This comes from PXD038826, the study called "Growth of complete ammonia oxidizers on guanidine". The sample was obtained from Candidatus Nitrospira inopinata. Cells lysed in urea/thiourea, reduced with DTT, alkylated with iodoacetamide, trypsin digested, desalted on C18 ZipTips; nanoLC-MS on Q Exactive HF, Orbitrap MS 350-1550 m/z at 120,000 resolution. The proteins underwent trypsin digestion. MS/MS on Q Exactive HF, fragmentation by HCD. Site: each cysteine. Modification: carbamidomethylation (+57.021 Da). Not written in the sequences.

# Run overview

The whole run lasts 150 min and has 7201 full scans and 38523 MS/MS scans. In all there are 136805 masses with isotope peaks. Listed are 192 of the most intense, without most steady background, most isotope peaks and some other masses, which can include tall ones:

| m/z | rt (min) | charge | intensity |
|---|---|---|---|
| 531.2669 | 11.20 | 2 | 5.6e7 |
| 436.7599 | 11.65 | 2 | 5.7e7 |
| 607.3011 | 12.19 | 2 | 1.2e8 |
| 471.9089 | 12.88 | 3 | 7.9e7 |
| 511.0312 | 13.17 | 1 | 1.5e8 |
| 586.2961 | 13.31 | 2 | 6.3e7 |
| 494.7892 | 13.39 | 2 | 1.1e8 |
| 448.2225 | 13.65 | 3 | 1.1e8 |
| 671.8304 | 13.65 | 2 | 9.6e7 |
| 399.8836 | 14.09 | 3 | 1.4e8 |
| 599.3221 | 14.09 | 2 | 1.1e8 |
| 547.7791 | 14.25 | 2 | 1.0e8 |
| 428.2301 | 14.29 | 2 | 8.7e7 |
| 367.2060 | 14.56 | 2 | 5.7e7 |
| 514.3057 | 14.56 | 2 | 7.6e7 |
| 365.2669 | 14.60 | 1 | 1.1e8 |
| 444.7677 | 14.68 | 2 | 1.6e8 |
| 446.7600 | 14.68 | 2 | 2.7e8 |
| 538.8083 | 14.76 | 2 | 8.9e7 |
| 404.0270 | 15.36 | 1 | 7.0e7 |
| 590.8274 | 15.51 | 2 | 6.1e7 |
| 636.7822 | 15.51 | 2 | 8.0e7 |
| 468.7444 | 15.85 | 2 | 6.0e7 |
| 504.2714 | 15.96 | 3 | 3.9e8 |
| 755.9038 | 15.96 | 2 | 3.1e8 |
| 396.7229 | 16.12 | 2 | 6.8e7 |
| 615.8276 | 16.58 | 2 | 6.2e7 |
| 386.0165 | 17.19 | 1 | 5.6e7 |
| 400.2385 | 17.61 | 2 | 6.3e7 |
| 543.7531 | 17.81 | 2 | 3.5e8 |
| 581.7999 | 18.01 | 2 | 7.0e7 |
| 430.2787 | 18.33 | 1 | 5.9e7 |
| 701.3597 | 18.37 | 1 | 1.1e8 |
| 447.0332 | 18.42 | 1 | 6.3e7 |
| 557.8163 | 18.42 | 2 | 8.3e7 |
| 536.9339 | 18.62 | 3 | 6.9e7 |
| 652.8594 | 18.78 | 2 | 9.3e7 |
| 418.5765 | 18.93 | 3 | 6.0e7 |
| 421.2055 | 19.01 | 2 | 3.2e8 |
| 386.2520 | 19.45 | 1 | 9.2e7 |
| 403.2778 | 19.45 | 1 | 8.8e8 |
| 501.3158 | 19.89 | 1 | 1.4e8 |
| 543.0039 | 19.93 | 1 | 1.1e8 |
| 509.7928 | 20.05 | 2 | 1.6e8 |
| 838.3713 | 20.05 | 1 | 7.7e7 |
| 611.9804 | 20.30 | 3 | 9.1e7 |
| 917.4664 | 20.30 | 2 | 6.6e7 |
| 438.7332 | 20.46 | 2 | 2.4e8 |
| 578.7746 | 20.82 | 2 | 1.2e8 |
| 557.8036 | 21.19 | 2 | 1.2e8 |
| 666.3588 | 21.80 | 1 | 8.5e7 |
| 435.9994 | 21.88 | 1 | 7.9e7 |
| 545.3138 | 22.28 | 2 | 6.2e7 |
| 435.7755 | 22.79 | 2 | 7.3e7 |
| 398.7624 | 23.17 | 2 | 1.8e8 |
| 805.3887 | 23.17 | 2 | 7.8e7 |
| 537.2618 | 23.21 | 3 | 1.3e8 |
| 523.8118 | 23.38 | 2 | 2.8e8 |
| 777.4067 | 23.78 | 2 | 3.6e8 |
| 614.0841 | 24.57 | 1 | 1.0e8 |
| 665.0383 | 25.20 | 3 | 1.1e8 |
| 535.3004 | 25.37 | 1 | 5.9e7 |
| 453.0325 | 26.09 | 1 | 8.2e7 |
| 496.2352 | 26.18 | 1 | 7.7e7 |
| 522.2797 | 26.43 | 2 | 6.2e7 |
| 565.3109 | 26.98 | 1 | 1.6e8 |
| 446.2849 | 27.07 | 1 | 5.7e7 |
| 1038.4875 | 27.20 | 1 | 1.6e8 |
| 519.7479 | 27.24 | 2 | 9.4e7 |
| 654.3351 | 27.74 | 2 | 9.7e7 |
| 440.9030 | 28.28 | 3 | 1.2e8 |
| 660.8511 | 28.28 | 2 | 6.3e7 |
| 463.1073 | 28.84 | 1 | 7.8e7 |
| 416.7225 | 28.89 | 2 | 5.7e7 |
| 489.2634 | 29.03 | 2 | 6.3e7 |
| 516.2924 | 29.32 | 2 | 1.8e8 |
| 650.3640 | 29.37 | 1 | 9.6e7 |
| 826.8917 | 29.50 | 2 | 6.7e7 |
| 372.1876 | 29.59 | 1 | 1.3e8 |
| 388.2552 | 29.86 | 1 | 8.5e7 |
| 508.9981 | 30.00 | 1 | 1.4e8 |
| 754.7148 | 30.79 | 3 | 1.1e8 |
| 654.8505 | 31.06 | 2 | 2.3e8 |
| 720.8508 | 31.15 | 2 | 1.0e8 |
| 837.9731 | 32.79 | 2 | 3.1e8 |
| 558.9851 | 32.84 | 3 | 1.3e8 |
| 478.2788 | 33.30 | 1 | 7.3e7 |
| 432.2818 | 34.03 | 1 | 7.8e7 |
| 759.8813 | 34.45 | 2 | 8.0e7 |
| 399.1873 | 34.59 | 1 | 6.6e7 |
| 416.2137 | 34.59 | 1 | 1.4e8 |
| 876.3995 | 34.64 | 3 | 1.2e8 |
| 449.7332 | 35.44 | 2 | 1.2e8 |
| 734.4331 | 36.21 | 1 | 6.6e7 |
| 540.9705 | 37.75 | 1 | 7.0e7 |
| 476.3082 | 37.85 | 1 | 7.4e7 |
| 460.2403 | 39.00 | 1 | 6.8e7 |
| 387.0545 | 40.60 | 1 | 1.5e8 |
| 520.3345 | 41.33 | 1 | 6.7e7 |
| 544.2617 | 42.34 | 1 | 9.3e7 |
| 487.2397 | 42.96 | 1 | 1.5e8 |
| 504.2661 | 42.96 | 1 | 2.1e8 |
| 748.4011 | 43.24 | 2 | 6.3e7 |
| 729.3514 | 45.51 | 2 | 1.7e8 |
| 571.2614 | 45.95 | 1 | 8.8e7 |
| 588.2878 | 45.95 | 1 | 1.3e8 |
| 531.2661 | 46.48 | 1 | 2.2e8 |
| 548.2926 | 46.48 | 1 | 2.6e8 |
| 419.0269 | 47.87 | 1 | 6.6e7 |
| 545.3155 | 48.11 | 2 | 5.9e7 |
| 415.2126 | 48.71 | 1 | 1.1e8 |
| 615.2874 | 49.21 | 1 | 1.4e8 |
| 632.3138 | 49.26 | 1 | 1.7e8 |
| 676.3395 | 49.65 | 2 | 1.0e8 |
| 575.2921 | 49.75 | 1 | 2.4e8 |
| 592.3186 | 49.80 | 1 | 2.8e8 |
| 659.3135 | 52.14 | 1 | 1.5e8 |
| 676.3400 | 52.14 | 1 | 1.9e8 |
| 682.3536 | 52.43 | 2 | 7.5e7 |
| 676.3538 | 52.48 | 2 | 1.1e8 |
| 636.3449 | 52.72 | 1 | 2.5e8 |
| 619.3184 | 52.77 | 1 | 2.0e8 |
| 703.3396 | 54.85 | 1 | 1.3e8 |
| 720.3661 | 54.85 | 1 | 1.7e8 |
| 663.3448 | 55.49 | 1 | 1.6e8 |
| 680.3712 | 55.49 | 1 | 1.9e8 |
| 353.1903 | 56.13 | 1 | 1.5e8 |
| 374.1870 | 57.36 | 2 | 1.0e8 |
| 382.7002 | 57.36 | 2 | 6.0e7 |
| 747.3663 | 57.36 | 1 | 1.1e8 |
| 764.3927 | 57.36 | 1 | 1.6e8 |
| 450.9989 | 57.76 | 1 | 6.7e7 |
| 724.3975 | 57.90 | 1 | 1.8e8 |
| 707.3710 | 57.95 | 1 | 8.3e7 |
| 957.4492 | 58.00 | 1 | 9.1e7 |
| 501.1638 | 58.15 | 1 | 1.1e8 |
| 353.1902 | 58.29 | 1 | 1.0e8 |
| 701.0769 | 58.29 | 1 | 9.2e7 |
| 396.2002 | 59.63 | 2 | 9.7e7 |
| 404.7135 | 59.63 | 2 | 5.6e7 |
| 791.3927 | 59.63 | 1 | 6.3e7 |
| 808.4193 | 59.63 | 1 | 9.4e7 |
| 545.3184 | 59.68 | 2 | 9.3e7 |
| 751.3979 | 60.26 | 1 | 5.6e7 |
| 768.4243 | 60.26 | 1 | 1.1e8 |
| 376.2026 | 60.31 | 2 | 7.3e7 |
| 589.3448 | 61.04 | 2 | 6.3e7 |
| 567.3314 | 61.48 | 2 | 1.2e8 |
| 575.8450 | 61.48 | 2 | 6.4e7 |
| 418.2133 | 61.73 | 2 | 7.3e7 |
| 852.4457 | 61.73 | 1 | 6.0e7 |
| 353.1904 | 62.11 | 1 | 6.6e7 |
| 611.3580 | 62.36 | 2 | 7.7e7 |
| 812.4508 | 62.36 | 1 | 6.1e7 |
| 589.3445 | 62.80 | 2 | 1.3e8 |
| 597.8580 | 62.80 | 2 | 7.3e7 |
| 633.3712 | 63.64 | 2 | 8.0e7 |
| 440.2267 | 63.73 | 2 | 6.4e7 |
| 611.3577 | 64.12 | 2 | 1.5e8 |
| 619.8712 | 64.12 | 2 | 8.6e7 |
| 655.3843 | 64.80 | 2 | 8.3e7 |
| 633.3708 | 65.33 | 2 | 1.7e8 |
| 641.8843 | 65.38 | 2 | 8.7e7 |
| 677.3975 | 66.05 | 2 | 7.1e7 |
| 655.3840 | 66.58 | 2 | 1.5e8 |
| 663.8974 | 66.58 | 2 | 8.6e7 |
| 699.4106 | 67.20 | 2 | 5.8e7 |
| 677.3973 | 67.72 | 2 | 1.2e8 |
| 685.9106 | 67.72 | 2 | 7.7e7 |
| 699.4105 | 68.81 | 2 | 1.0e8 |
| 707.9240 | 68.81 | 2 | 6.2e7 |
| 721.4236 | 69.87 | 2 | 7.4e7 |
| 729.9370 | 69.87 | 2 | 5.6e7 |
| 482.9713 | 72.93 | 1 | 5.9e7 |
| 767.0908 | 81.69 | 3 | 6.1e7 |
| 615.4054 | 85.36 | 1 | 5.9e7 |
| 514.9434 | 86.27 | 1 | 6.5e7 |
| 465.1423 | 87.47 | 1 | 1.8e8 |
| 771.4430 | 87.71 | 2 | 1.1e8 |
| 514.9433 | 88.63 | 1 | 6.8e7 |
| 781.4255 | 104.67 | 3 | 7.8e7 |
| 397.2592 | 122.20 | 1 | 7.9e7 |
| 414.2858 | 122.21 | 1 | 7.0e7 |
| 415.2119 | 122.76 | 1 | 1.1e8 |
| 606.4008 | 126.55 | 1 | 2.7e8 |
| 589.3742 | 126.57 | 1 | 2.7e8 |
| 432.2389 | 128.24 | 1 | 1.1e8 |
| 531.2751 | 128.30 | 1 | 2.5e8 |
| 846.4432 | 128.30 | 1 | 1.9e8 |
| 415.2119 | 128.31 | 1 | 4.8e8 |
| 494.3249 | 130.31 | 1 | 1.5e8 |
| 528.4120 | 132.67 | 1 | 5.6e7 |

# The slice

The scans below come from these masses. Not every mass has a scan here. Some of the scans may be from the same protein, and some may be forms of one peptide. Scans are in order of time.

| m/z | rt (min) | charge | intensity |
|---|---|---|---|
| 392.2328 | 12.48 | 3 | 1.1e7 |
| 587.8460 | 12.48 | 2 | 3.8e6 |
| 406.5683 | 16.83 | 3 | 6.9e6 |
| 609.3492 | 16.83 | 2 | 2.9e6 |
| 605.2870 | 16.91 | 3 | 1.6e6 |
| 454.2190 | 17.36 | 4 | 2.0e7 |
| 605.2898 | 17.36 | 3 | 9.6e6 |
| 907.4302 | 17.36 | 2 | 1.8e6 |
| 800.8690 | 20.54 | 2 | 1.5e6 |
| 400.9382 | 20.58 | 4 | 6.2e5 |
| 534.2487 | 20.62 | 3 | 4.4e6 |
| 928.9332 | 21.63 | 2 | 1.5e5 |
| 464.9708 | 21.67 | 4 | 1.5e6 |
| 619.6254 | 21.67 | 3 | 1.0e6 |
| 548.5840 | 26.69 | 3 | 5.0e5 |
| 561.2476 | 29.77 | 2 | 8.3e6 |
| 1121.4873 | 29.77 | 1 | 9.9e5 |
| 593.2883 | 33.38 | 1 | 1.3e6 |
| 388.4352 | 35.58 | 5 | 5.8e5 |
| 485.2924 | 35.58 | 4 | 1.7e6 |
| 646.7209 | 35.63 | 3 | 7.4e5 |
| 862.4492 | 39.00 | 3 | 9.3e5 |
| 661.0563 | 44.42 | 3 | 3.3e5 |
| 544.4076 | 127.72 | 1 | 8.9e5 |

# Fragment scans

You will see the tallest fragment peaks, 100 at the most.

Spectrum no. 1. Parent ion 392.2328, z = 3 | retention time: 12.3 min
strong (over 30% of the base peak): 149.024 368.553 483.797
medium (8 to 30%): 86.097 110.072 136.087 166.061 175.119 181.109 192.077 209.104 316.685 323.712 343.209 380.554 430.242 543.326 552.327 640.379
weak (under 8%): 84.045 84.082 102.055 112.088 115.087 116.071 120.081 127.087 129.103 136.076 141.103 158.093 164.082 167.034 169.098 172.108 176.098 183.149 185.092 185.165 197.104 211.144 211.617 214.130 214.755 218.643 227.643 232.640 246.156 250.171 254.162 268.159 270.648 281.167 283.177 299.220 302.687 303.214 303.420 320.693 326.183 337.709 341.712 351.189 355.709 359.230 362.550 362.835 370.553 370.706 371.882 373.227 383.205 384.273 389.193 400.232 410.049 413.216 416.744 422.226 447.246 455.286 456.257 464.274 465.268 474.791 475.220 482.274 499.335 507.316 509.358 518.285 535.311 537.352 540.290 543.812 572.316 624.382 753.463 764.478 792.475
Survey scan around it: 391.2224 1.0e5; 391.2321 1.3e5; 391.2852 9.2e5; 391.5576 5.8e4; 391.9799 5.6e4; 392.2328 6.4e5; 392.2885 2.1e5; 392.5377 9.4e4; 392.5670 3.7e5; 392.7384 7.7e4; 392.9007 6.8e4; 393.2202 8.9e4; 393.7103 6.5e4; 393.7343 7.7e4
Fragment assignments: y1 at 175.119, y2 at 246.156, y3 at 343.209, y3++ at 172.108, y4 at 430.242, y5 at 543.326, y6 at 640.379, y6++ at 320.693, y7 at 753.463, y8++ at 455.286, y9++ at 483.797, y10++ at 552.327, y10+++ at 368.553, b2 at 209.104, b4 at 422.226, b4++ at 211.617, b5 at 535.311, b5++ at 268.159, b6++ at 316.685, b7++ at 373.227, b8++ at 416.744, b9++ at 465.268, y1-NH3 at 158.093, y3-NH3 at 326.183, y4-NH3 at 413.216, y9-H2O++ at 474.791, y10-NH3++ at 543.812, b5-NH3 at 518.285, a2 at 181.109, a5 at 507.316, int PA-CO at 141.103, int PA at 169.098, int IP-CO at 183.149, int SP at 185.092, int IP at 211.144, int GR at 214.130, int HGR at 351.189, int HGRI at 464.274, imm(L/I) at 86.097, imm(H) at 110.072, imm(R-NH3) at 112.088
Candidates:
#1 AHGRIPLSPAR 99%
From: Serine protease (NITINOP_1488, A0A0S4KRT8, Candidatus Nitrospira)

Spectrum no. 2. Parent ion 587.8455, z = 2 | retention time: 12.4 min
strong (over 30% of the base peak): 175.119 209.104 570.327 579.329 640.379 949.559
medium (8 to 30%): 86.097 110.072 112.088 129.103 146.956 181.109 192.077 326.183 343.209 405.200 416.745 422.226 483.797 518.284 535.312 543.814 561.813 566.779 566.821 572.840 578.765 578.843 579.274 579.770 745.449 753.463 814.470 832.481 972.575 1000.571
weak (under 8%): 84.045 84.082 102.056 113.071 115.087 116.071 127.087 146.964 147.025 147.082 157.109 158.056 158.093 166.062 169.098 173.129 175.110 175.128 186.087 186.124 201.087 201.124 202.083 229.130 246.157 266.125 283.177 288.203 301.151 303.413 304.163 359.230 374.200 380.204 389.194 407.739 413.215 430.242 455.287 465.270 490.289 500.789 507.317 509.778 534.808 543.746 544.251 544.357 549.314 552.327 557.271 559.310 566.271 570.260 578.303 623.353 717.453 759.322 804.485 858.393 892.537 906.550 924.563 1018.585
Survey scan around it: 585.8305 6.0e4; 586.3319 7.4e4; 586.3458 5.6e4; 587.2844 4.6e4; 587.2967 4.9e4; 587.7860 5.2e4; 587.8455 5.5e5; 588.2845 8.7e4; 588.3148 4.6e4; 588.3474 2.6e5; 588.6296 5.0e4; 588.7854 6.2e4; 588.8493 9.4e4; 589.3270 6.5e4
Same neutral mass as scan 1, at another charge and at about the same time. The peaks in common include scan 1's y2, y3, y4, y6, y7, y8++, y9++ and y10++.
Fragment assignments: y1 at 175.119, y2 at 246.157, y3 at 343.209, y4 at 430.242, y6 at 640.379, y7 at 753.463, y8++ at 455.287, y9++ at 483.797, y10++ at 552.327, b2 at 209.104, b3 at 266.125, b4 at 422.226, b5 at 535.312, b7 at 745.449, b8 at 832.481, b8++ at 416.745, b9++ at 465.270, b10 at 1000.571, b10++ at 500.789, y1-H2O at 157.109, y1-NH3 at 158.093, y2-NH3 at 229.130, y3-NH3 at 326.183, y4-NH3 at 413.215, y6-NH3 at 623.353, y8-NH3 at 892.537, y9-NH3 at 949.559, y10-NH3++ at 543.814, b4-NH3 at 405.200, b5-NH3 at 518.284, b8-H2O at 814.470, b8-H2O++ at 407.739, a2 at 181.109, a5 at 507.317, a7 at 717.453, a8 at 804.485, a10 at 972.575, p-H2O++ at 578.843, p-NH3++ at 579.329, int PA at 169.098, int LS-CO at 173.129, int LS at 201.124, imm(L/I) at 86.097, imm(H) at 110.072, imm(R-NH3) at 112.088
Candidates:
#1 AHGRIPLSPAR 99%
From: Serine protease (NITINOP_1488, A0A0S4KRT8, Candidatus Nitrospira)

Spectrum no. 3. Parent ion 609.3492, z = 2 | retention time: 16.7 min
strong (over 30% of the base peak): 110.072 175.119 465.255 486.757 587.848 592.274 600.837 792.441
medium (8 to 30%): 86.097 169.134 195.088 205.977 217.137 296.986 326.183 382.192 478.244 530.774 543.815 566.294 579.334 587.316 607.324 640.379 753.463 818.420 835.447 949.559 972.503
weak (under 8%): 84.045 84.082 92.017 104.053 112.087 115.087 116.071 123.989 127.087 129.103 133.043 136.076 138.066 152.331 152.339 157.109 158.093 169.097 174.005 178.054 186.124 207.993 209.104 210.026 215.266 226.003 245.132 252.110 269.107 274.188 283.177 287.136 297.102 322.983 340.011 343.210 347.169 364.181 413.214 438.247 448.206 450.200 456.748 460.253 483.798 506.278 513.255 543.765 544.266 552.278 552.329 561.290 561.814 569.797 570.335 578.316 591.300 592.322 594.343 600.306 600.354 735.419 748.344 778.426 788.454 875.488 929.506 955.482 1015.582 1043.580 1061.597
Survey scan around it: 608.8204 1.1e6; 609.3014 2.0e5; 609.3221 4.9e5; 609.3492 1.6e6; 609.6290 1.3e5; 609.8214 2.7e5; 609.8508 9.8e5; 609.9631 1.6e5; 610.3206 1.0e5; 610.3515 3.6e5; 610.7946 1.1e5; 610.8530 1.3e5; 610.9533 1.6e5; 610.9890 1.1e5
Compared with scan 1, the neutral mass is about 43.01 Da heavier. Recurring here: that scan's y1, y3, y6, y7, y9++ and y10++. Moved by the same mass, divided by the ion's charge: that scan's b2 to 252.110, b5 to 578.316, b8++ to 438.247.
Fragment assignments: y1 at 175.119, y3 at 343.210, y6 at 640.379, y7 at 753.463, y9++ at 483.798, y10++ at 552.329, b2 at 252.110, b5 at 578.316, b7 at 788.454, b8 at 875.488, b8++ at 438.247, b10 at 1043.580, y1-H2O at 157.109, y1-NH3 at 158.093, y3-NH3 at 326.183, y4-NH3 at 413.214, y9-NH3 at 949.559, y10-NH3++ at 543.815, b4-NH3 at 448.206, b5-NH3 at 561.290, a10 at 1015.582, p-NH3++ at 600.837, imm(L/I) at 86.097, imm(H) at 110.072, imm(R-NH3) at 112.087
Candidates:
#1 (carb)-AHGRIPLSPAR 75%
From: Serine protease (NITINOP_1488, A0A0S4KRT8, Candidatus Nitrospira), if the peptide is right

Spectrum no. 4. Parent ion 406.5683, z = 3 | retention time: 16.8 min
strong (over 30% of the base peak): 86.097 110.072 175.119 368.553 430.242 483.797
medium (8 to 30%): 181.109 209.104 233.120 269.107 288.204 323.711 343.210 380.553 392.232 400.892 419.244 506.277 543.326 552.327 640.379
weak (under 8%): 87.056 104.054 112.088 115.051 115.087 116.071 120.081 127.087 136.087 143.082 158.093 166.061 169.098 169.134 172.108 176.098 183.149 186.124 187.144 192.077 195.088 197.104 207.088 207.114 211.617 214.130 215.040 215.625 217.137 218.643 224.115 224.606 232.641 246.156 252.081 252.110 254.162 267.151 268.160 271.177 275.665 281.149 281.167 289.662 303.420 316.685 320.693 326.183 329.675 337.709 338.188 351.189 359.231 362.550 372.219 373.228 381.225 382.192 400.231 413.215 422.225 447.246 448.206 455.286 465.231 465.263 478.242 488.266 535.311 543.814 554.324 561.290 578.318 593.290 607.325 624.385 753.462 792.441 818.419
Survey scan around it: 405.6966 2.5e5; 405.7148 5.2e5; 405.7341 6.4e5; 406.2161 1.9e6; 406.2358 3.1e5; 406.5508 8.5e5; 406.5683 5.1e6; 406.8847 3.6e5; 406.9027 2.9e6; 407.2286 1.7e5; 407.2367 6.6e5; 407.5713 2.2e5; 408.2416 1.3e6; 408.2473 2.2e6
Relative to scan 1, the neutral mass is about 43.01 Da heavier. Recurring here: that scan's y5, y6, y6++, y7, y8++, y9++, y10++ and y10+++. Shifted by that mass, divided by the ion's charge: scan 1's b2 to 252.110, b4 to 465.231, b4++ to 233.120, b5 to 578.318, b5++ to 289.662.
Fragment assignments: y1 at 175.119, y2 at 246.156, y3 at 343.210, y3++ at 172.108, y4 at 430.242, y4++ at 215.625, y5 at 543.326, y6 at 640.379, y6++ at 320.693, y7 at 753.462, y8++ at 455.286, y9++ at 483.797, y10++ at 552.327, y10+++ at 368.553, b1 at 115.051, b2 at 252.110, b4 at 465.231, b4++ at 233.120, b5 at 578.318, b5++ at 289.662, b6++ at 338.188, y1-NH3 at 158.093, y3-NH3 at 326.183, y4-NH3 at 413.215, y4-NH3++ at 207.114, y10-NH3++ at 543.814, b4-NH3 at 448.206, b4-NH3++ at 224.606, b5-NH3 at 561.290, b5-NH3++ at 281.149, b6-NH3++ at 329.675, a1 at 87.056, a2 at 224.115, p-NH3+++ at 400.892, int PA at 169.098, int HG at 195.088, int GR at 214.130, int HGR at 351.189, imm(L/I) at 86.097, imm(H) at 110.072, imm(R-NH3) at 112.088
Candidates:
#1 (carb)-AHGRIPLSPAR 90%
From: Serine protease (NITINOP_1488, A0A0S4KRT8, Candidatus Nitrospira)

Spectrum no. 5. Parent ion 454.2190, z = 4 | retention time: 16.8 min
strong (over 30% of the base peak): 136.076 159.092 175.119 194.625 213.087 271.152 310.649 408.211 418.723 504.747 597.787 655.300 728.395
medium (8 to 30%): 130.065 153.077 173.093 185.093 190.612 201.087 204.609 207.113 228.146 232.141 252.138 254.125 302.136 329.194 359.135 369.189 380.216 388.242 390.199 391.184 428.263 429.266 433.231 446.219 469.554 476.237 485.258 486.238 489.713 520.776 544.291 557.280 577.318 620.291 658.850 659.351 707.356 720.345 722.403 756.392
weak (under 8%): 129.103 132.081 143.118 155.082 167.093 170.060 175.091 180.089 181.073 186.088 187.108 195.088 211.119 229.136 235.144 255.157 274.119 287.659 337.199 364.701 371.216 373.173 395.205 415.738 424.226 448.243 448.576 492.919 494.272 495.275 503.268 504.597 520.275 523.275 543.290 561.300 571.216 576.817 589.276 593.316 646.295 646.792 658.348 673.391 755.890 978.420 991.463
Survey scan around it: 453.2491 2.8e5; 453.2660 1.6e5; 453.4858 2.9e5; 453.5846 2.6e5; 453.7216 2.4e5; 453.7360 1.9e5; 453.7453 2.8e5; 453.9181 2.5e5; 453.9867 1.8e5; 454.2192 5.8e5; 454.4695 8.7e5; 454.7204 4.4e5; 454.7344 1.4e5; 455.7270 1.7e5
Fragment assignments: y1 at 175.119, y2 at 232.141, y3 at 388.242, y3++ at 194.625, y4 at 503.268, y4++ at 252.138, y5++ at 287.659, y6++ at 369.189, y7++ at 418.723, y8++ at 476.237, y9++ at 504.747, y10++ at 597.787, y11++ at 655.300, y12+++ at 469.554, b2 at 271.152, b3 at 408.211, b3++ at 204.609, b5 at 620.291, b5++ at 310.649, b8 at 978.420, b8++ at 489.713, y3-NH3 at 371.216, y4-H2O at 485.258, y4-NH3 at 486.238, y5-NH3 at 557.280, y6-NH3 at 720.345, y9-NH3 at 991.463, y10-NH3++ at 589.276, y11-H2O++ at 646.295, y11-NH3++ at 646.792, b2-NH3 at 254.125, b3-H2O at 390.199, b3-NH3 at 391.184, b5-NH3++ at 302.136, a3 at 380.216, int PD-CO at 185.093, int PD at 213.087, int DWG at 359.135, int PDWGD at 571.216, imm(Y) at 136.076, imm(W) at 159.092
Candidates:
#1 NRHPDWGDVYADRGR 99%
From: Serine protease (NITINOP_1488, A0A0S4KRT8, Candidatus Nitrospira)

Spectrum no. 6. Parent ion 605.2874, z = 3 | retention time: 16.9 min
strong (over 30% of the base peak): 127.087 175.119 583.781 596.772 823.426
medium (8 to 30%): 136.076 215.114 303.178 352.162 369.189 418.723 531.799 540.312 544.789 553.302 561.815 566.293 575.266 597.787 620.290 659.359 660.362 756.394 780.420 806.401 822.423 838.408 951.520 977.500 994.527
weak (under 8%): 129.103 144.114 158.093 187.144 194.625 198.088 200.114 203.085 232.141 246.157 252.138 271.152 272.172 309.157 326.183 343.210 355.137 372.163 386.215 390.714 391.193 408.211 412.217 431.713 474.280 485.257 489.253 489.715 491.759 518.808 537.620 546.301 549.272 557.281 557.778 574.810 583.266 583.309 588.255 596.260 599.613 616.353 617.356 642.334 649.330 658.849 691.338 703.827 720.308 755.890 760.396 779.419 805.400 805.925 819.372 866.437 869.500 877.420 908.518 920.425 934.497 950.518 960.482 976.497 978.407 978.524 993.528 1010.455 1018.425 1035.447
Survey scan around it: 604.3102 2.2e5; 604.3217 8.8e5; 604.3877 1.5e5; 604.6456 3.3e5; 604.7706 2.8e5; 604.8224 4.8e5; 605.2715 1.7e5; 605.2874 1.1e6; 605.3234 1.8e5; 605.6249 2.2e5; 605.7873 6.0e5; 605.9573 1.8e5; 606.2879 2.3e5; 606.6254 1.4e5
The same neutral mass as scan 5, in a different charge state and at about the same time. Shared peaks include that scan's b8++, y1, y2, y3++, y4++, y6++, y7++ and y10++.
Fragment assignments: y1 at 175.119, y2 at 232.141, y3++ at 194.625, y4++ at 252.138, y6++ at 369.189, y7++ at 418.723, y10++ at 597.787, y12++ at 703.827, b2 at 271.152, b3 at 408.211, b5 at 620.290, b8++ at 489.715, y1-NH3 at 158.093, y2-NH3 at 215.114, y4-H2O at 485.257, y5-NH3 at 557.281, p-NH3+++ at 599.613, imm(Y) at 136.076
Candidates:
#1 NRHPDWGDVYADRGR 99%
From: Serine protease (NITINOP_1488, A0A0S4KRT8, Candidatus Nitrospira)

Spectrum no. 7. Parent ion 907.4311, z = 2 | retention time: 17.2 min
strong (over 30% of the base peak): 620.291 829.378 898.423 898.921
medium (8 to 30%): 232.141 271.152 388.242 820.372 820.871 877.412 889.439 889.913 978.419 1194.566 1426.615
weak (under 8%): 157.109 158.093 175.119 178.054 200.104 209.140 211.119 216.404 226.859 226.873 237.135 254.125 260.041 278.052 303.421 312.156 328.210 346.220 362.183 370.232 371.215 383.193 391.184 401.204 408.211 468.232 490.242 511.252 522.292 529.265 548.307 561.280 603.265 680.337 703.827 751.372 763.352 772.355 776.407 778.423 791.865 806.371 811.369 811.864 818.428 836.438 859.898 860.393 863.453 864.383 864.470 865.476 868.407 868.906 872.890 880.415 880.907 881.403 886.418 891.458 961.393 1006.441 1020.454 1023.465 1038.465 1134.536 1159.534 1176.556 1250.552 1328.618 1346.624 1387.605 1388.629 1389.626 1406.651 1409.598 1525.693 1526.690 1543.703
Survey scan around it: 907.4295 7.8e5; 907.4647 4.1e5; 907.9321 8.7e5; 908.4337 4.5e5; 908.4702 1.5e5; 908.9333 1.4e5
Same neutral mass as scan 5, at another charge and at about the same time. Shared peaks include that scan's b2, b3, b5, b8, y1, y2 and y3.
Fragment assignments: y1 at 175.119, y2 at 232.141, y3 at 388.242, y7 at 836.438, y10 at 1194.566, y12 at 1406.651, y12++ at 703.827, y13 at 1543.703, y13++ at 772.355, b2 at 271.152, b3 at 408.211, b5 at 620.291, b6 at 806.371, b8 at 978.419, b12 at 1426.615, b13++ at 791.865, b14++ at 820.372, y1-H2O at 157.109, y1-NH3 at 158.093, y3-H2O at 370.232, y3-NH3 at 371.215, y7-H2O at 818.428, y10-H2O at 1176.556, y12-H2O at 1388.629, y12-NH3 at 1389.626, y13-H2O at 1525.693, y13-NH3 at 1526.690, y13-H2O++ at 763.352, b2-NH3 at 254.125, b3-NH3 at 391.184, b5-NH3 at 603.265, b8-NH3 at 961.393, b12-NH3 at 1409.598, b14-H2O++ at 811.369, b14-NH3++ at 811.864, p-H2O++ at 898.423, p-NH3++ at 898.921, b14++ isotope at 820.871
Candidates:
#1 NRHPDWGDVYADRGR 99%
From: Serine protease (NITINOP_1488, A0A0S4KRT8, Candidatus Nitrospira)

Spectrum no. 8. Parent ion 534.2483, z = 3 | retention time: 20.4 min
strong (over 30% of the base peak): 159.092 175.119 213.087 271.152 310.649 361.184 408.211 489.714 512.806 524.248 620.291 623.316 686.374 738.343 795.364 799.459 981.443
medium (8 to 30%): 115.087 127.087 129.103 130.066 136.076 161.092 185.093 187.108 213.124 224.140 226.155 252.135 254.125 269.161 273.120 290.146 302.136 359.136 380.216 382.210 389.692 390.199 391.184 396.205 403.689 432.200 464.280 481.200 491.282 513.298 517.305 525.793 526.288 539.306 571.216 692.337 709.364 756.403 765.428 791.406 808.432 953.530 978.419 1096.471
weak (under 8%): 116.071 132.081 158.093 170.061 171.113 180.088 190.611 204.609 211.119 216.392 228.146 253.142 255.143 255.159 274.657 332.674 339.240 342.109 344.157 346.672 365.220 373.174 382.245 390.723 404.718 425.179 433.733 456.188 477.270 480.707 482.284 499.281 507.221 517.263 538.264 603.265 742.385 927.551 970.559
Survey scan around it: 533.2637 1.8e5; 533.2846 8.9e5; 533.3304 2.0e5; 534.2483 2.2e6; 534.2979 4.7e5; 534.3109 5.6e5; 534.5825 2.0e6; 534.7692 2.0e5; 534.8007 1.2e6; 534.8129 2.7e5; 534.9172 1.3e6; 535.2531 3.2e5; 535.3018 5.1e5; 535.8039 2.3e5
Against scan 6, this peptide measures about 213.12 Da lighter. The peaks in common include scan 6's b2, b3, b5, b8++ and y1.
Fragment assignments: y1 at 175.119, y2 at 290.146, y3 at 361.184, y4 at 524.248, y5 at 623.316, y6 at 738.343, y7 at 795.364, y8 at 981.443, y9 at 1096.471, b2 at 271.152, b3 at 408.211, b3++ at 204.609, b5 at 620.291, b5++ at 310.649, b6++ at 403.689, b7++ at 432.200, b8 at 978.419, b8++ at 489.714, y1-NH3 at 158.093, y2-NH3 at 273.120, y3-NH3 at 344.157, y4-NH3 at 507.221, b2-H2O at 253.142, b2-NH3 at 254.125, b3-H2O at 390.199, b3-NH3 at 391.184, b5-NH3 at 603.265, b5-NH3++ at 302.136, b8-H2O++ at 480.707, b8-NH3++ at 481.200, a3 at 380.216, int PD-CO at 185.093, int PD at 213.087, int DWG at 359.136, int PDWG at 456.188, int PDWGD at 571.216, imm(Y) at 136.076, imm(W) at 159.092
Candidates:
#1 NRHPDWGDVYADR 99%
From: Serine protease (NITINOP_1488, A0A0S4KRT8, Candidatus Nitrospira)

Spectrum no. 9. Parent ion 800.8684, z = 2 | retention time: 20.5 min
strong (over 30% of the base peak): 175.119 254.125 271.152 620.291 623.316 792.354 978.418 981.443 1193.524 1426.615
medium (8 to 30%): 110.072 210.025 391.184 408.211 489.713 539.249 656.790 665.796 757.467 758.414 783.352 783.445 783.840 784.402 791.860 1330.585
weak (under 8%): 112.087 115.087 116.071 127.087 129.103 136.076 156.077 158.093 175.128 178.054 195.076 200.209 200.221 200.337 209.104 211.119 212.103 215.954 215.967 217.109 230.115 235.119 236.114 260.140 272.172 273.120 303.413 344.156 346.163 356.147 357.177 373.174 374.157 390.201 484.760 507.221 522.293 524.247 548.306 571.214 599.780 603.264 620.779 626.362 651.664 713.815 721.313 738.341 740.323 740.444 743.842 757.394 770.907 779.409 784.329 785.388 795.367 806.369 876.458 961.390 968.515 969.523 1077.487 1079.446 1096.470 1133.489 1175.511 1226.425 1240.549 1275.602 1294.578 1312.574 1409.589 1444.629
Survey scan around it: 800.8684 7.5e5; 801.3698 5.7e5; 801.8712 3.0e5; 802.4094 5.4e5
The same neutral mass as scan 8, at another charge and at about the same time. Shared peaks include scan 8's b8++, y1, y4, y5, y6, y7, y8 and y9.
Fragment assignments: y1 at 175.119, y4 at 524.247, y5 at 623.316, y6 at 738.341, y7 at 795.367, y8 at 981.443, y9 at 1096.470, y10 at 1193.524, y11 at 1330.585, y11++ at 665.796, y12++ at 743.842, b2 at 271.152, b3 at 408.211, b5 at 620.291, b6 at 806.369, b8 at 978.418, b8++ at 489.713, b9 at 1077.487, b9++ at 539.249, b10 at 1240.549, b10++ at 620.779, b12 at 1426.615, b12++ at 713.815, y1-NH3 at 158.093, y2-NH3 at 273.120, y3-NH3 at 344.156, y4-NH3 at 507.221, y6-NH3 at 721.313, y9-NH3 at 1079.446, y10-H2O at 1175.511, y11-H2O at 1312.574, y11-H2O++ at 656.790, b2-NH3 at 254.125, b3-H2O at 390.201, b3-NH3 at 391.184, b5-NH3 at 603.264, b8-NH3 at 961.390, b12-NH3 at 1409.589, p-H2O++ at 791.860, p-NH3++ at 792.354, int HP at 235.119, int PDWGD at 571.214, imm(H) at 110.072, imm(R-NH3) at 112.087, imm(Y) at 136.076
Candidates:
#1 NRHPDWGDVYADR 99%
From: Serine protease (NITINOP_1488, A0A0S4KRT8, Candidatus Nitrospira)

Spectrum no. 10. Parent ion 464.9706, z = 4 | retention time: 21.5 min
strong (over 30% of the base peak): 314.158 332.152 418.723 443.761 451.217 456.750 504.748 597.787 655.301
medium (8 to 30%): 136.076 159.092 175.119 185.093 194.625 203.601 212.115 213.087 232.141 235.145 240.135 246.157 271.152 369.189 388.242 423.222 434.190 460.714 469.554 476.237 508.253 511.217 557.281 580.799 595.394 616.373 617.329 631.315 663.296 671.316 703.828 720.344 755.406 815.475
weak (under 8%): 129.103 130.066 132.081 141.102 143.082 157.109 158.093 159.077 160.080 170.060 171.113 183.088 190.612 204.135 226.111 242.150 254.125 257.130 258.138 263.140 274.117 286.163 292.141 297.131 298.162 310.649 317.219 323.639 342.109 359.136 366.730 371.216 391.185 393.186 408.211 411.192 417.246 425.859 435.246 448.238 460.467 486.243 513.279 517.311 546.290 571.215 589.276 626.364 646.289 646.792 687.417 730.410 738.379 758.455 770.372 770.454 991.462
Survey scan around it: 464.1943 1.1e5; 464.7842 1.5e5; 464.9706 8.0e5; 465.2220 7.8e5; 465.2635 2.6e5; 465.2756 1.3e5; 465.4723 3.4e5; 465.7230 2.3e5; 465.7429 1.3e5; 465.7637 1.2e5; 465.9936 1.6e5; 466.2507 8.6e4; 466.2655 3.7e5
Compared with scan 7, this peptide measures about 43.01 Da heavier. Shared peaks include that scan's y1, y2, y3 and y12++. Shifted by that mass: scan 7's b2 to 314.158, b3 to 451.217, b5 to 663.296.
Fragment assignments: y1 at 175.119, y2 at 232.141, y3 at 388.242, y3++ at 194.625, y6++ at 369.189, y7++ at 418.723, y8++ at 476.237, y9++ at 504.748, y10++ at 597.787, y11++ at 655.301, y12++ at 703.828, y12+++ at 469.554, b2 at 314.158, b3 at 451.217, b3++ at 226.111, b5 at 663.296, b5++ at 332.152, b8++ at 511.217, y1-H2O at 157.109, y1-NH3 at 158.093, y3-NH3 at 371.216, y4-NH3 at 486.243, y5-NH3 at 557.281, y6-NH3 at 720.344, y9-NH3 at 991.462, y10-NH3++ at 589.276, y11-NH3++ at 646.792, b2-NH3 at 297.131, b3-NH3 at 434.190, b5-NH3++ at 323.639, a2 at 286.163, a3 at 423.222, p-H2O++++ at 460.467, p-NH3++++ at 460.714, int PD-CO at 185.093, int PD at 213.087, int VY-CO at 235.145, int VY at 263.140, int DWG at 359.136, int PDWGD at 571.215, imm(Y) at 136.076, imm(W) at 159.092
Candidates:
#1 (carb)-NRHPDWGDVYADRGR 85%
From: Serine protease (NITINOP_1488, A0A0S4KRT8, Candidatus Nitrospira)

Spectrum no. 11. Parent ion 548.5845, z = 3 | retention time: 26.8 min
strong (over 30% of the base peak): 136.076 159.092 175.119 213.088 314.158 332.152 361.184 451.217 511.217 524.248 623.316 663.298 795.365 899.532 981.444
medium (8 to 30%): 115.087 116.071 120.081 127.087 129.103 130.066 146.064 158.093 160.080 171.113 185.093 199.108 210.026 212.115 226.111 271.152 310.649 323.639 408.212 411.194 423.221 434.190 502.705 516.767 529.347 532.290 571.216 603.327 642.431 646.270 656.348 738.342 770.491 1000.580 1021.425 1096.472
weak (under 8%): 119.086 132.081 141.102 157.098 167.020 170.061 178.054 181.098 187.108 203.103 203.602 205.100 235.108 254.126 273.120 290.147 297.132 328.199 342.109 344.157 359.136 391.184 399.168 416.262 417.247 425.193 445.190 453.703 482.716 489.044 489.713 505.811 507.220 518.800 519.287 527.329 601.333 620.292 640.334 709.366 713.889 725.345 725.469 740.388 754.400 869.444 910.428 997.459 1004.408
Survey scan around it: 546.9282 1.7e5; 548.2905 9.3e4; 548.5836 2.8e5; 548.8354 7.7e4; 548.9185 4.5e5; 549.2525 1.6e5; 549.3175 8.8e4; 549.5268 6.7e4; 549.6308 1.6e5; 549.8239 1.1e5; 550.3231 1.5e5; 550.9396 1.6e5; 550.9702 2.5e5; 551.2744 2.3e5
Against scan 8, this peptide measures about 43.01 Da heavier. The peaks in common include that scan's y2, y3, y4, y5, y6, y7, y8 and y9. Moved by the same mass, divided by the ion's charge: scan 8's b2 to 314.158, b3 to 451.217, b3++ to 226.111, b5 to 663.298, b5++ to 332.152.
Fragment assignments: y1 at 175.119, y2 at 290.147, y3 at 361.184, y3++ at 181.098, y4 at 524.248, y5 at 623.316, y6 at 738.342, y7 at 795.365, y8 at 981.444, y9 at 1096.472, b2 at 314.158, b3 at 451.217, b3++ at 226.111, b5 at 663.298, b5++ at 332.152, b6++ at 425.193, b7++ at 453.703, b8 at 1021.425, b8++ at 511.217, y1-NH3 at 158.093, y2-NH3 at 273.120, y3-NH3 at 344.157, y4-NH3 at 507.220, y8-NH3++ at 482.716, b2-NH3 at 297.132, b3-NH3 at 434.190, b5-NH3 at 646.270, b5-NH3++ at 323.639, b7-NH3++ at 445.190, b8-NH3 at 1004.408, b8-NH3++ at 502.705, a3 at 423.221, int PD-CO at 185.093, int PD at 213.088, int YA at 235.108, int DWG at 359.136, int PDW at 399.168, int PDWGD at 571.216, imm(Y) at 136.076, imm(W) at 159.092
Candidates:
#1 (carb)-NRHPDWGDVYADR 90%
From: Serine protease (NITINOP_1488, A0A0S4KRT8, Candidatus Nitrospira)

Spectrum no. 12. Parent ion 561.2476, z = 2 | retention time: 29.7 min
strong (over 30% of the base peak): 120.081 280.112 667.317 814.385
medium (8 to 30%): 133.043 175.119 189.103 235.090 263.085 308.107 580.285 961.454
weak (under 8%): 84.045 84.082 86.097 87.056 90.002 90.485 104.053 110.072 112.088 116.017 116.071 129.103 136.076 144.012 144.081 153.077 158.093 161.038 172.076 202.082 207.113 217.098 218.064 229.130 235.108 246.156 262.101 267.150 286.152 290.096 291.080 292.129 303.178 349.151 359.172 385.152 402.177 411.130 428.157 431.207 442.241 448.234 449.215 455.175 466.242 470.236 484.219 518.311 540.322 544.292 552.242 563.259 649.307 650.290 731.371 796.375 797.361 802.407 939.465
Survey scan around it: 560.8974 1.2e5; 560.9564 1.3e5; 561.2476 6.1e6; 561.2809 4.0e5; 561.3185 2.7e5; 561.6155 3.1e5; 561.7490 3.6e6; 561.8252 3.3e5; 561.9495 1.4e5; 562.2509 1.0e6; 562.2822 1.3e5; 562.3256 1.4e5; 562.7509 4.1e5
Fragment assignments: y1 at 175.119, y2 at 246.156, y3 at 303.178, y4 at 466.242, y5 at 580.285, y6 at 667.317, y7 at 814.385, y8 at 961.454, b2 at 308.107, b3 at 455.175, y1-NH3 at 158.093, y2-NH3 at 229.130, y3-NH3 at 286.152, y4-H2O at 448.234, y4-NH3 at 449.215, y5-NH3 at 563.259, y6-H2O at 649.307, y6-NH3 at 650.290, y7-H2O at 796.375, y7-NH3 at 797.361, b2-H2O at 290.096, a1 at 133.043, a2 at 280.112, p-H2O++ at 552.242, int SN at 202.082, int FS-CO at 207.113, int FS-H2O at 217.098, int FS at 235.108, int YGA at 292.129, int FSN at 349.151, imm(N) at 87.056, imm(R-NH3) at 112.088, imm(F) at 120.081, imm(Y) at 136.076
Candidates:
#1 CFFSNYGAR 99%
From: Serine protease (NITINOP_1488, A0A0S4KRT8, Candidatus Nitrospira)

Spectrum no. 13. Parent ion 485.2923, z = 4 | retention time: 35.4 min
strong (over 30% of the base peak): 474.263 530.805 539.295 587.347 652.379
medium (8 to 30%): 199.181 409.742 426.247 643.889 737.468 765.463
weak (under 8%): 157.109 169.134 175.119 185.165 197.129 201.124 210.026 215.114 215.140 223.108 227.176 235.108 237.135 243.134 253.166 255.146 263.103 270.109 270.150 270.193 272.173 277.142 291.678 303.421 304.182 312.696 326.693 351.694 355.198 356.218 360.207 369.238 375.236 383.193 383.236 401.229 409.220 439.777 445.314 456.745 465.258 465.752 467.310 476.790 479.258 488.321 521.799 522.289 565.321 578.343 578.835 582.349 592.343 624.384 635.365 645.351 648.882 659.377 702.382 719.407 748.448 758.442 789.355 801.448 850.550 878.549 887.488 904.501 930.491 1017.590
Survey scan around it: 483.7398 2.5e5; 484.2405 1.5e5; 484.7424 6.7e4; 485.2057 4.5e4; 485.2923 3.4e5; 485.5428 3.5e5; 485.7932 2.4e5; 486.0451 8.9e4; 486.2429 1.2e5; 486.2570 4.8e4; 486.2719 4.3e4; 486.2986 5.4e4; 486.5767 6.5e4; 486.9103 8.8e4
Fragment assignments: y1 at 175.119, y2 at 272.173, y4 at 426.247, y5 at 582.349, y5++ at 291.678, y6 at 719.407, y6++ at 360.207, y7++ at 409.742, y8++ at 474.263, y9++ at 530.805, y10++ at 587.347, y11++ at 643.889, b2 at 270.193, b5 at 539.295, b5++ at 270.150, b6 at 652.379, b6++ at 326.693, b7 at 765.463, b7++ at 383.236, b8 at 878.549, b8++ at 439.777, y1-H2O at 157.109, y2-NH3 at 255.146, y4-NH3 at 409.220, y5-NH3 at 565.321, y6-NH3 at 702.382, y6-NH3++ at 351.694, y7-NH3 at 801.448, y7-NH3++ at 401.229, y8-NH3 at 930.491, y8-H2O++ at 465.258, y8-NH3++ at 465.752, y9-H2O++ at 521.799, y9-NH3++ at 522.289, y10-H2O++ at 578.343, y10-NH3++ at 578.835, b2-NH3 at 253.166, a6 at 624.384, a7 at 737.468, a8 at 850.550, int II-CO at 199.181, int LE-CO at 215.140, int II at 227.176, int VH at 237.135, int LE at 243.134, int PGD at 270.109, int LLE at 356.218, int PGDI at 383.193
Candidates:
#1 LRPGDIILLEVHRPGPR 99%
From: Serine protease (NITINOP_1488, A0A0S4KRT8, Candidatus Nitrospira)

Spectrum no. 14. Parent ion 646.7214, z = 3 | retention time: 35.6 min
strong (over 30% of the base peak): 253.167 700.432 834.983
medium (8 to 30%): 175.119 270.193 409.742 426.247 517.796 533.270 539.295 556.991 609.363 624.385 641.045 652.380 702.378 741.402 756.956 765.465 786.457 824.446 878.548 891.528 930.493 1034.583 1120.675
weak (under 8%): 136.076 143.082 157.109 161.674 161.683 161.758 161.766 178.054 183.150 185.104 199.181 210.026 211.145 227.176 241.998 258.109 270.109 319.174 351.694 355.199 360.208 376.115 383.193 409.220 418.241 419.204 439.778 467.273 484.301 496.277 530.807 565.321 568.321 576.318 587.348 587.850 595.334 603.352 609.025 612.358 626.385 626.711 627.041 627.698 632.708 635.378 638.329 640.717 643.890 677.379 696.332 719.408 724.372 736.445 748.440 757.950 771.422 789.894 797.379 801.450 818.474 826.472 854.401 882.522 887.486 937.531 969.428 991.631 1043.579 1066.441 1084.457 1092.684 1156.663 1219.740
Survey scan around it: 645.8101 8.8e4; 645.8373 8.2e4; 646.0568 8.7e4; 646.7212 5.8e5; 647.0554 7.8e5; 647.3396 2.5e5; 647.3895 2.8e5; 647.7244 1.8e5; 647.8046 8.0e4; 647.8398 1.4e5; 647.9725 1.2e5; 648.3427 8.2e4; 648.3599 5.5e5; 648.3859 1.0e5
The same neutral mass as scan 13, at another charge and at about the same time. Recurring here: scan 13's y1, y4, y6, y6++, y7++, y9++, y10++ and y11++.
Fragment assignments: y1 at 175.119, y4 at 426.247, y6 at 719.408, y6++ at 360.208, y7 at 818.474, y7++ at 409.742, y9++ at 530.807, y10++ at 587.348, y11++ at 643.890, y12++ at 700.432, y13++ at 757.950, y14++ at 786.457, y15++ at 834.983, y15+++ at 556.991, y16+++ at 609.025, b2 at 270.193, b5 at 539.295, b6 at 652.380, b7 at 765.465, b8 at 878.548, b8++ at 439.778, b9 at 991.631, b10 at 1120.675, b11 at 1219.740, b13++ at 756.956, b16++ at 882.522, y1-H2O at 157.109, y4-NH3 at 409.220, y5-NH3 at 565.321, y6-NH3 at 702.378, y6-NH3++ at 351.694, y7-NH3 at 801.450, y8-NH3 at 930.493, y9-NH3 at 1043.579, y10-NH3 at 1156.663, y11-NH3++ at 635.378, y15-NH3++ at 826.472, b2-NH3 at 253.167, b7-NH3 at 748.440, a6 at 624.385, a10 at 1092.684, p-H2O+++ at 640.717, p-NH3+++ at 641.045, int II-CO at 199.181, int II at 227.176, int PGD at 270.109, int PGDI at 383.193, int PGDII at 496.277, int PGDIIL at 609.363, y10++ isotope at 587.850
Candidates:
#1 LRPGDIILLEVHRPGPR 99%
From: Serine protease (NITINOP_1488, A0A0S4KRT8, Candidatus Nitrospira)

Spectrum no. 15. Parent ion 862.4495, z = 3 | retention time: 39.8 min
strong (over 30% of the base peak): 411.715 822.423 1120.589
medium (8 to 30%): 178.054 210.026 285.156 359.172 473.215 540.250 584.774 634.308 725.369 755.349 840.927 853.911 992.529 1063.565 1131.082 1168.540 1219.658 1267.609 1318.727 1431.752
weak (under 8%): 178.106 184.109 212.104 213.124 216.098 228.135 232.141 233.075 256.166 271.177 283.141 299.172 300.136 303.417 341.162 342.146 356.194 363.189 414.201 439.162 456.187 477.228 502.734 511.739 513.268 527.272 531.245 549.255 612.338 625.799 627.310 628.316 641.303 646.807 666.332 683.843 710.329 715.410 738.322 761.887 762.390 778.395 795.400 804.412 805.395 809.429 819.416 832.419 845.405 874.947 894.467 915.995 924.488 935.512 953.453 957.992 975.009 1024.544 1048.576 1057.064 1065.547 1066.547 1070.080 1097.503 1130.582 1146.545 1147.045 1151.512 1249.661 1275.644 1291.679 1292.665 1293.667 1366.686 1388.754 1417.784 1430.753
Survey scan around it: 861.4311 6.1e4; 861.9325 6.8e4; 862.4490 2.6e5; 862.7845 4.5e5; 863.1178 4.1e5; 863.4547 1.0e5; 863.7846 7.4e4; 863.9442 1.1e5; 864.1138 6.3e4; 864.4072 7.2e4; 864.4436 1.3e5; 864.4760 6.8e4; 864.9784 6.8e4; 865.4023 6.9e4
Fragment assignments: y2 at 232.141, y5 at 527.272, y6 at 628.316, y7 at 725.369, y7++ at 363.189, y8 at 822.423, y8++ at 411.715, y9 at 935.512, y10 at 992.529, y11 at 1063.565, y12 at 1120.589, y13 at 1219.658, y14 at 1318.727, y15 at 1417.784, y20++ at 915.995, y23++ at 1057.064, b2 at 212.104, b3 at 359.172, b4 at 473.215, b6 at 641.303, b7 at 755.349, b9 at 953.453, b11 at 1097.503, b12 at 1168.540, b13 at 1267.609, b14 at 1366.686, y8-H2O at 804.412, y8-NH3 at 805.395, b3-H2O at 341.162, b3-NH3 at 342.146, b4-NH3 at 456.187, b7-NH3 at 738.322, b12-NH3 at 1151.512, a2 at 184.109, int SGA at 216.098, int GAV at 228.135, int VVG at 256.166, int NPA at 283.141, int VGAG at 285.156, int GAGL at 299.172, int PTSGA at 414.201, int PTSGAV at 513.268
Candidates:
#1 NPFNPANPTSGAVVVGAGLPPTGTHGR 95%
#2 PNFNPANPTSGAVVVGAGLPPTGTHGR 5%
Two adjacent residues could be the other way round.
From: Serine protease (NITINOP_1488, A0A0S4KRT8, Candidatus Nitrospira)

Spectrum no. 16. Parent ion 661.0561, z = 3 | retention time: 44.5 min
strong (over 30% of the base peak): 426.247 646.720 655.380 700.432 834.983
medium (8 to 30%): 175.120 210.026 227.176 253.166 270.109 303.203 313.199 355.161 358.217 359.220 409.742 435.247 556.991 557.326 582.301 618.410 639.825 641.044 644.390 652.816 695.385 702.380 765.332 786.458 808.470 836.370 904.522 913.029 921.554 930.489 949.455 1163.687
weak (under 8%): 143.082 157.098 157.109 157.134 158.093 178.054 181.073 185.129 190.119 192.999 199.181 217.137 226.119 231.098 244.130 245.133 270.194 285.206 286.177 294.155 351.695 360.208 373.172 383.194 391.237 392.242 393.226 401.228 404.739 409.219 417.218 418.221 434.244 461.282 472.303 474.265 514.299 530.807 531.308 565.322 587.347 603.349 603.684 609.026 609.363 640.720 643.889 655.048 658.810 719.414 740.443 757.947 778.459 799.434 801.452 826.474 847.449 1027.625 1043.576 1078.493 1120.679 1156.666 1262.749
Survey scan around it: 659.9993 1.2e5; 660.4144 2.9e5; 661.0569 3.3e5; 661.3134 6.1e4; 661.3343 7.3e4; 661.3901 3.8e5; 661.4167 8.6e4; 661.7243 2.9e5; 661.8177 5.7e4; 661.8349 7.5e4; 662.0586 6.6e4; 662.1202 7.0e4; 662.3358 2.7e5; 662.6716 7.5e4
Compared with scan 14, this peptide measures about 43.00 Da heavier. Recurring here: scan 14's y10++, y11++, y12++, y13++, y14++, y15++, y15+++ and y16+++. Moved by the same mass: that scan's b2 to 313.199, b5 to 582.301, b6 to 695.385, b7 to 808.470, b8 to 921.554.
Fragment assignments: y1 at 175.120, y4 at 426.247, y6 at 719.414, y6++ at 360.208, y7++ at 409.742, y8++ at 474.265, y9++ at 530.807, y10++ at 587.347, y11++ at 643.889, y12++ at 700.432, y13++ at 757.947, y14++ at 786.458, y15++ at 834.983, y15+++ at 556.991, y16++ at 913.029, y16+++ at 609.026, b1 at 157.098, b2 at 313.199, b5 at 582.301, b6 at 695.385, b7 at 808.470, b7++ at 404.739, b8 at 921.554, b8++ at 461.282, b10 at 1163.687, b11 at 1262.749, b13++ at 778.459, y1-H2O at 157.109, y1-NH3 at 158.093, y4-NH3 at 409.219, y5-NH3 at 565.322, y6-NH3 at 702.380, y6-NH3++ at 351.695, y7-NH3 at 801.452, y7-NH3++ at 401.228, y8-NH3 at 930.489, y9-NH3 at 1043.576, y10-NH3 at 1156.666, y15-NH3++ at 826.474, b3-H2O at 392.242, b3-NH3 at 393.226, b8-NH3 at 904.522, a2 at 285.206, p-H2O+++ at 655.048, p-NH3+++ at 655.380, int II-CO at 199.181, int II at 227.176, int PGD at 270.109, int PGDI at 383.194, int PGDIIL at 609.363, y9++ isotope at 531.308, y15+++ isotope at 557.326
Candidates:
#1 (carb)-LRPGDIILLEVHRPGPR 60%
From: Serine protease (NITINOP_1488, A0A0S4KRT8, Candidatus Nitrospira), if the peptide is right

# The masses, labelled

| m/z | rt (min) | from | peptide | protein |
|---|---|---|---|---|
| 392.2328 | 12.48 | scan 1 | AHGRIPLSPAR | Serine protease (A0A0S4KRT8) |
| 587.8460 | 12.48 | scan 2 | AHGRIPLSPAR | Serine protease (A0A0S4KRT8) |
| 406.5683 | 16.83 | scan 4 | (carb)-AHGRIPLSPAR | Serine protease (A0A0S4KRT8) |
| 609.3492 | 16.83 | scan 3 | (carb)-AHGRIPLSPAR (uncertain) | Serine protease (A0A0S4KRT8), if the peptide is right |
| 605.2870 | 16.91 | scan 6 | NRHPDWGDVYADRGR | Serine protease (A0A0S4KRT8) |
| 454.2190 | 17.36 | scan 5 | NRHPDWGDVYADRGR | Serine protease (A0A0S4KRT8) |
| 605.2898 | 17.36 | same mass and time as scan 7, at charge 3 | NRHPDWGDVYADRGR | Serine protease (A0A0S4KRT8) |
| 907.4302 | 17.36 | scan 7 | NRHPDWGDVYADRGR | Serine protease (A0A0S4KRT8) |
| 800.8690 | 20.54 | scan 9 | NRHPDWGDVYADR | Serine protease (A0A0S4KRT8) |
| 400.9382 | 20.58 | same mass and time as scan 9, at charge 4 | NRHPDWGDVYADR | Serine protease (A0A0S4KRT8) |
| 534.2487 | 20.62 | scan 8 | NRHPDWGDVYADR | Serine protease (A0A0S4KRT8) |
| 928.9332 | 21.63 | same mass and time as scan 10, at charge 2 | (carb)-NRHPDWGDVYADRGR | Serine protease (A0A0S4KRT8) |
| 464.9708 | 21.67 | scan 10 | (carb)-NRHPDWGDVYADRGR | Serine protease (A0A0S4KRT8) |
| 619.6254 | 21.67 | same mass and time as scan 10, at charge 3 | (carb)-NRHPDWGDVYADRGR | Serine protease (A0A0S4KRT8) |
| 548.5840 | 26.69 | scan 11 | (carb)-NRHPDWGDVYADR | Serine protease (A0A0S4KRT8) |
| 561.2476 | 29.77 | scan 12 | CFFSNYGAR | Serine protease (A0A0S4KRT8) |
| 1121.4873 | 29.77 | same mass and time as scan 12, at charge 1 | CFFSNYGAR | Serine protease (A0A0S4KRT8) |
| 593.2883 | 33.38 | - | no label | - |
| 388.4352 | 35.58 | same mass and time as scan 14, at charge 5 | LRPGDIILLEVHRPGPR | Serine protease (A0A0S4KRT8) |
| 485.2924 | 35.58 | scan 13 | LRPGDIILLEVHRPGPR | Serine protease (A0A0S4KRT8) |
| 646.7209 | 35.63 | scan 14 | LRPGDIILLEVHRPGPR | Serine protease (A0A0S4KRT8) |
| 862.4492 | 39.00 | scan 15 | NPFNPANPTSGAVVVGAGLPPTGTHGR | Serine protease (A0A0S4KRT8) |
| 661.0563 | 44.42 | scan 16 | (carb)-LRPGDIILLEVHRPGPR (uncertain) | Serine protease (A0A0S4KRT8), if the peptide is right |
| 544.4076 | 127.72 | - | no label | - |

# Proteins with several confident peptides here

- Scans 1, 2, 4, 5, 6, 7, 8, 9, 10, 11, 12, 13, 14 and 15: 6 peptides of Serine protease (NITINOP_1488, A0A0S4KRT8, Candidatus Nitrospira). These scans cover residues 268-284, 352-402 and 457-467 of its 611 residues. Scans 3 and 16 may belong here too.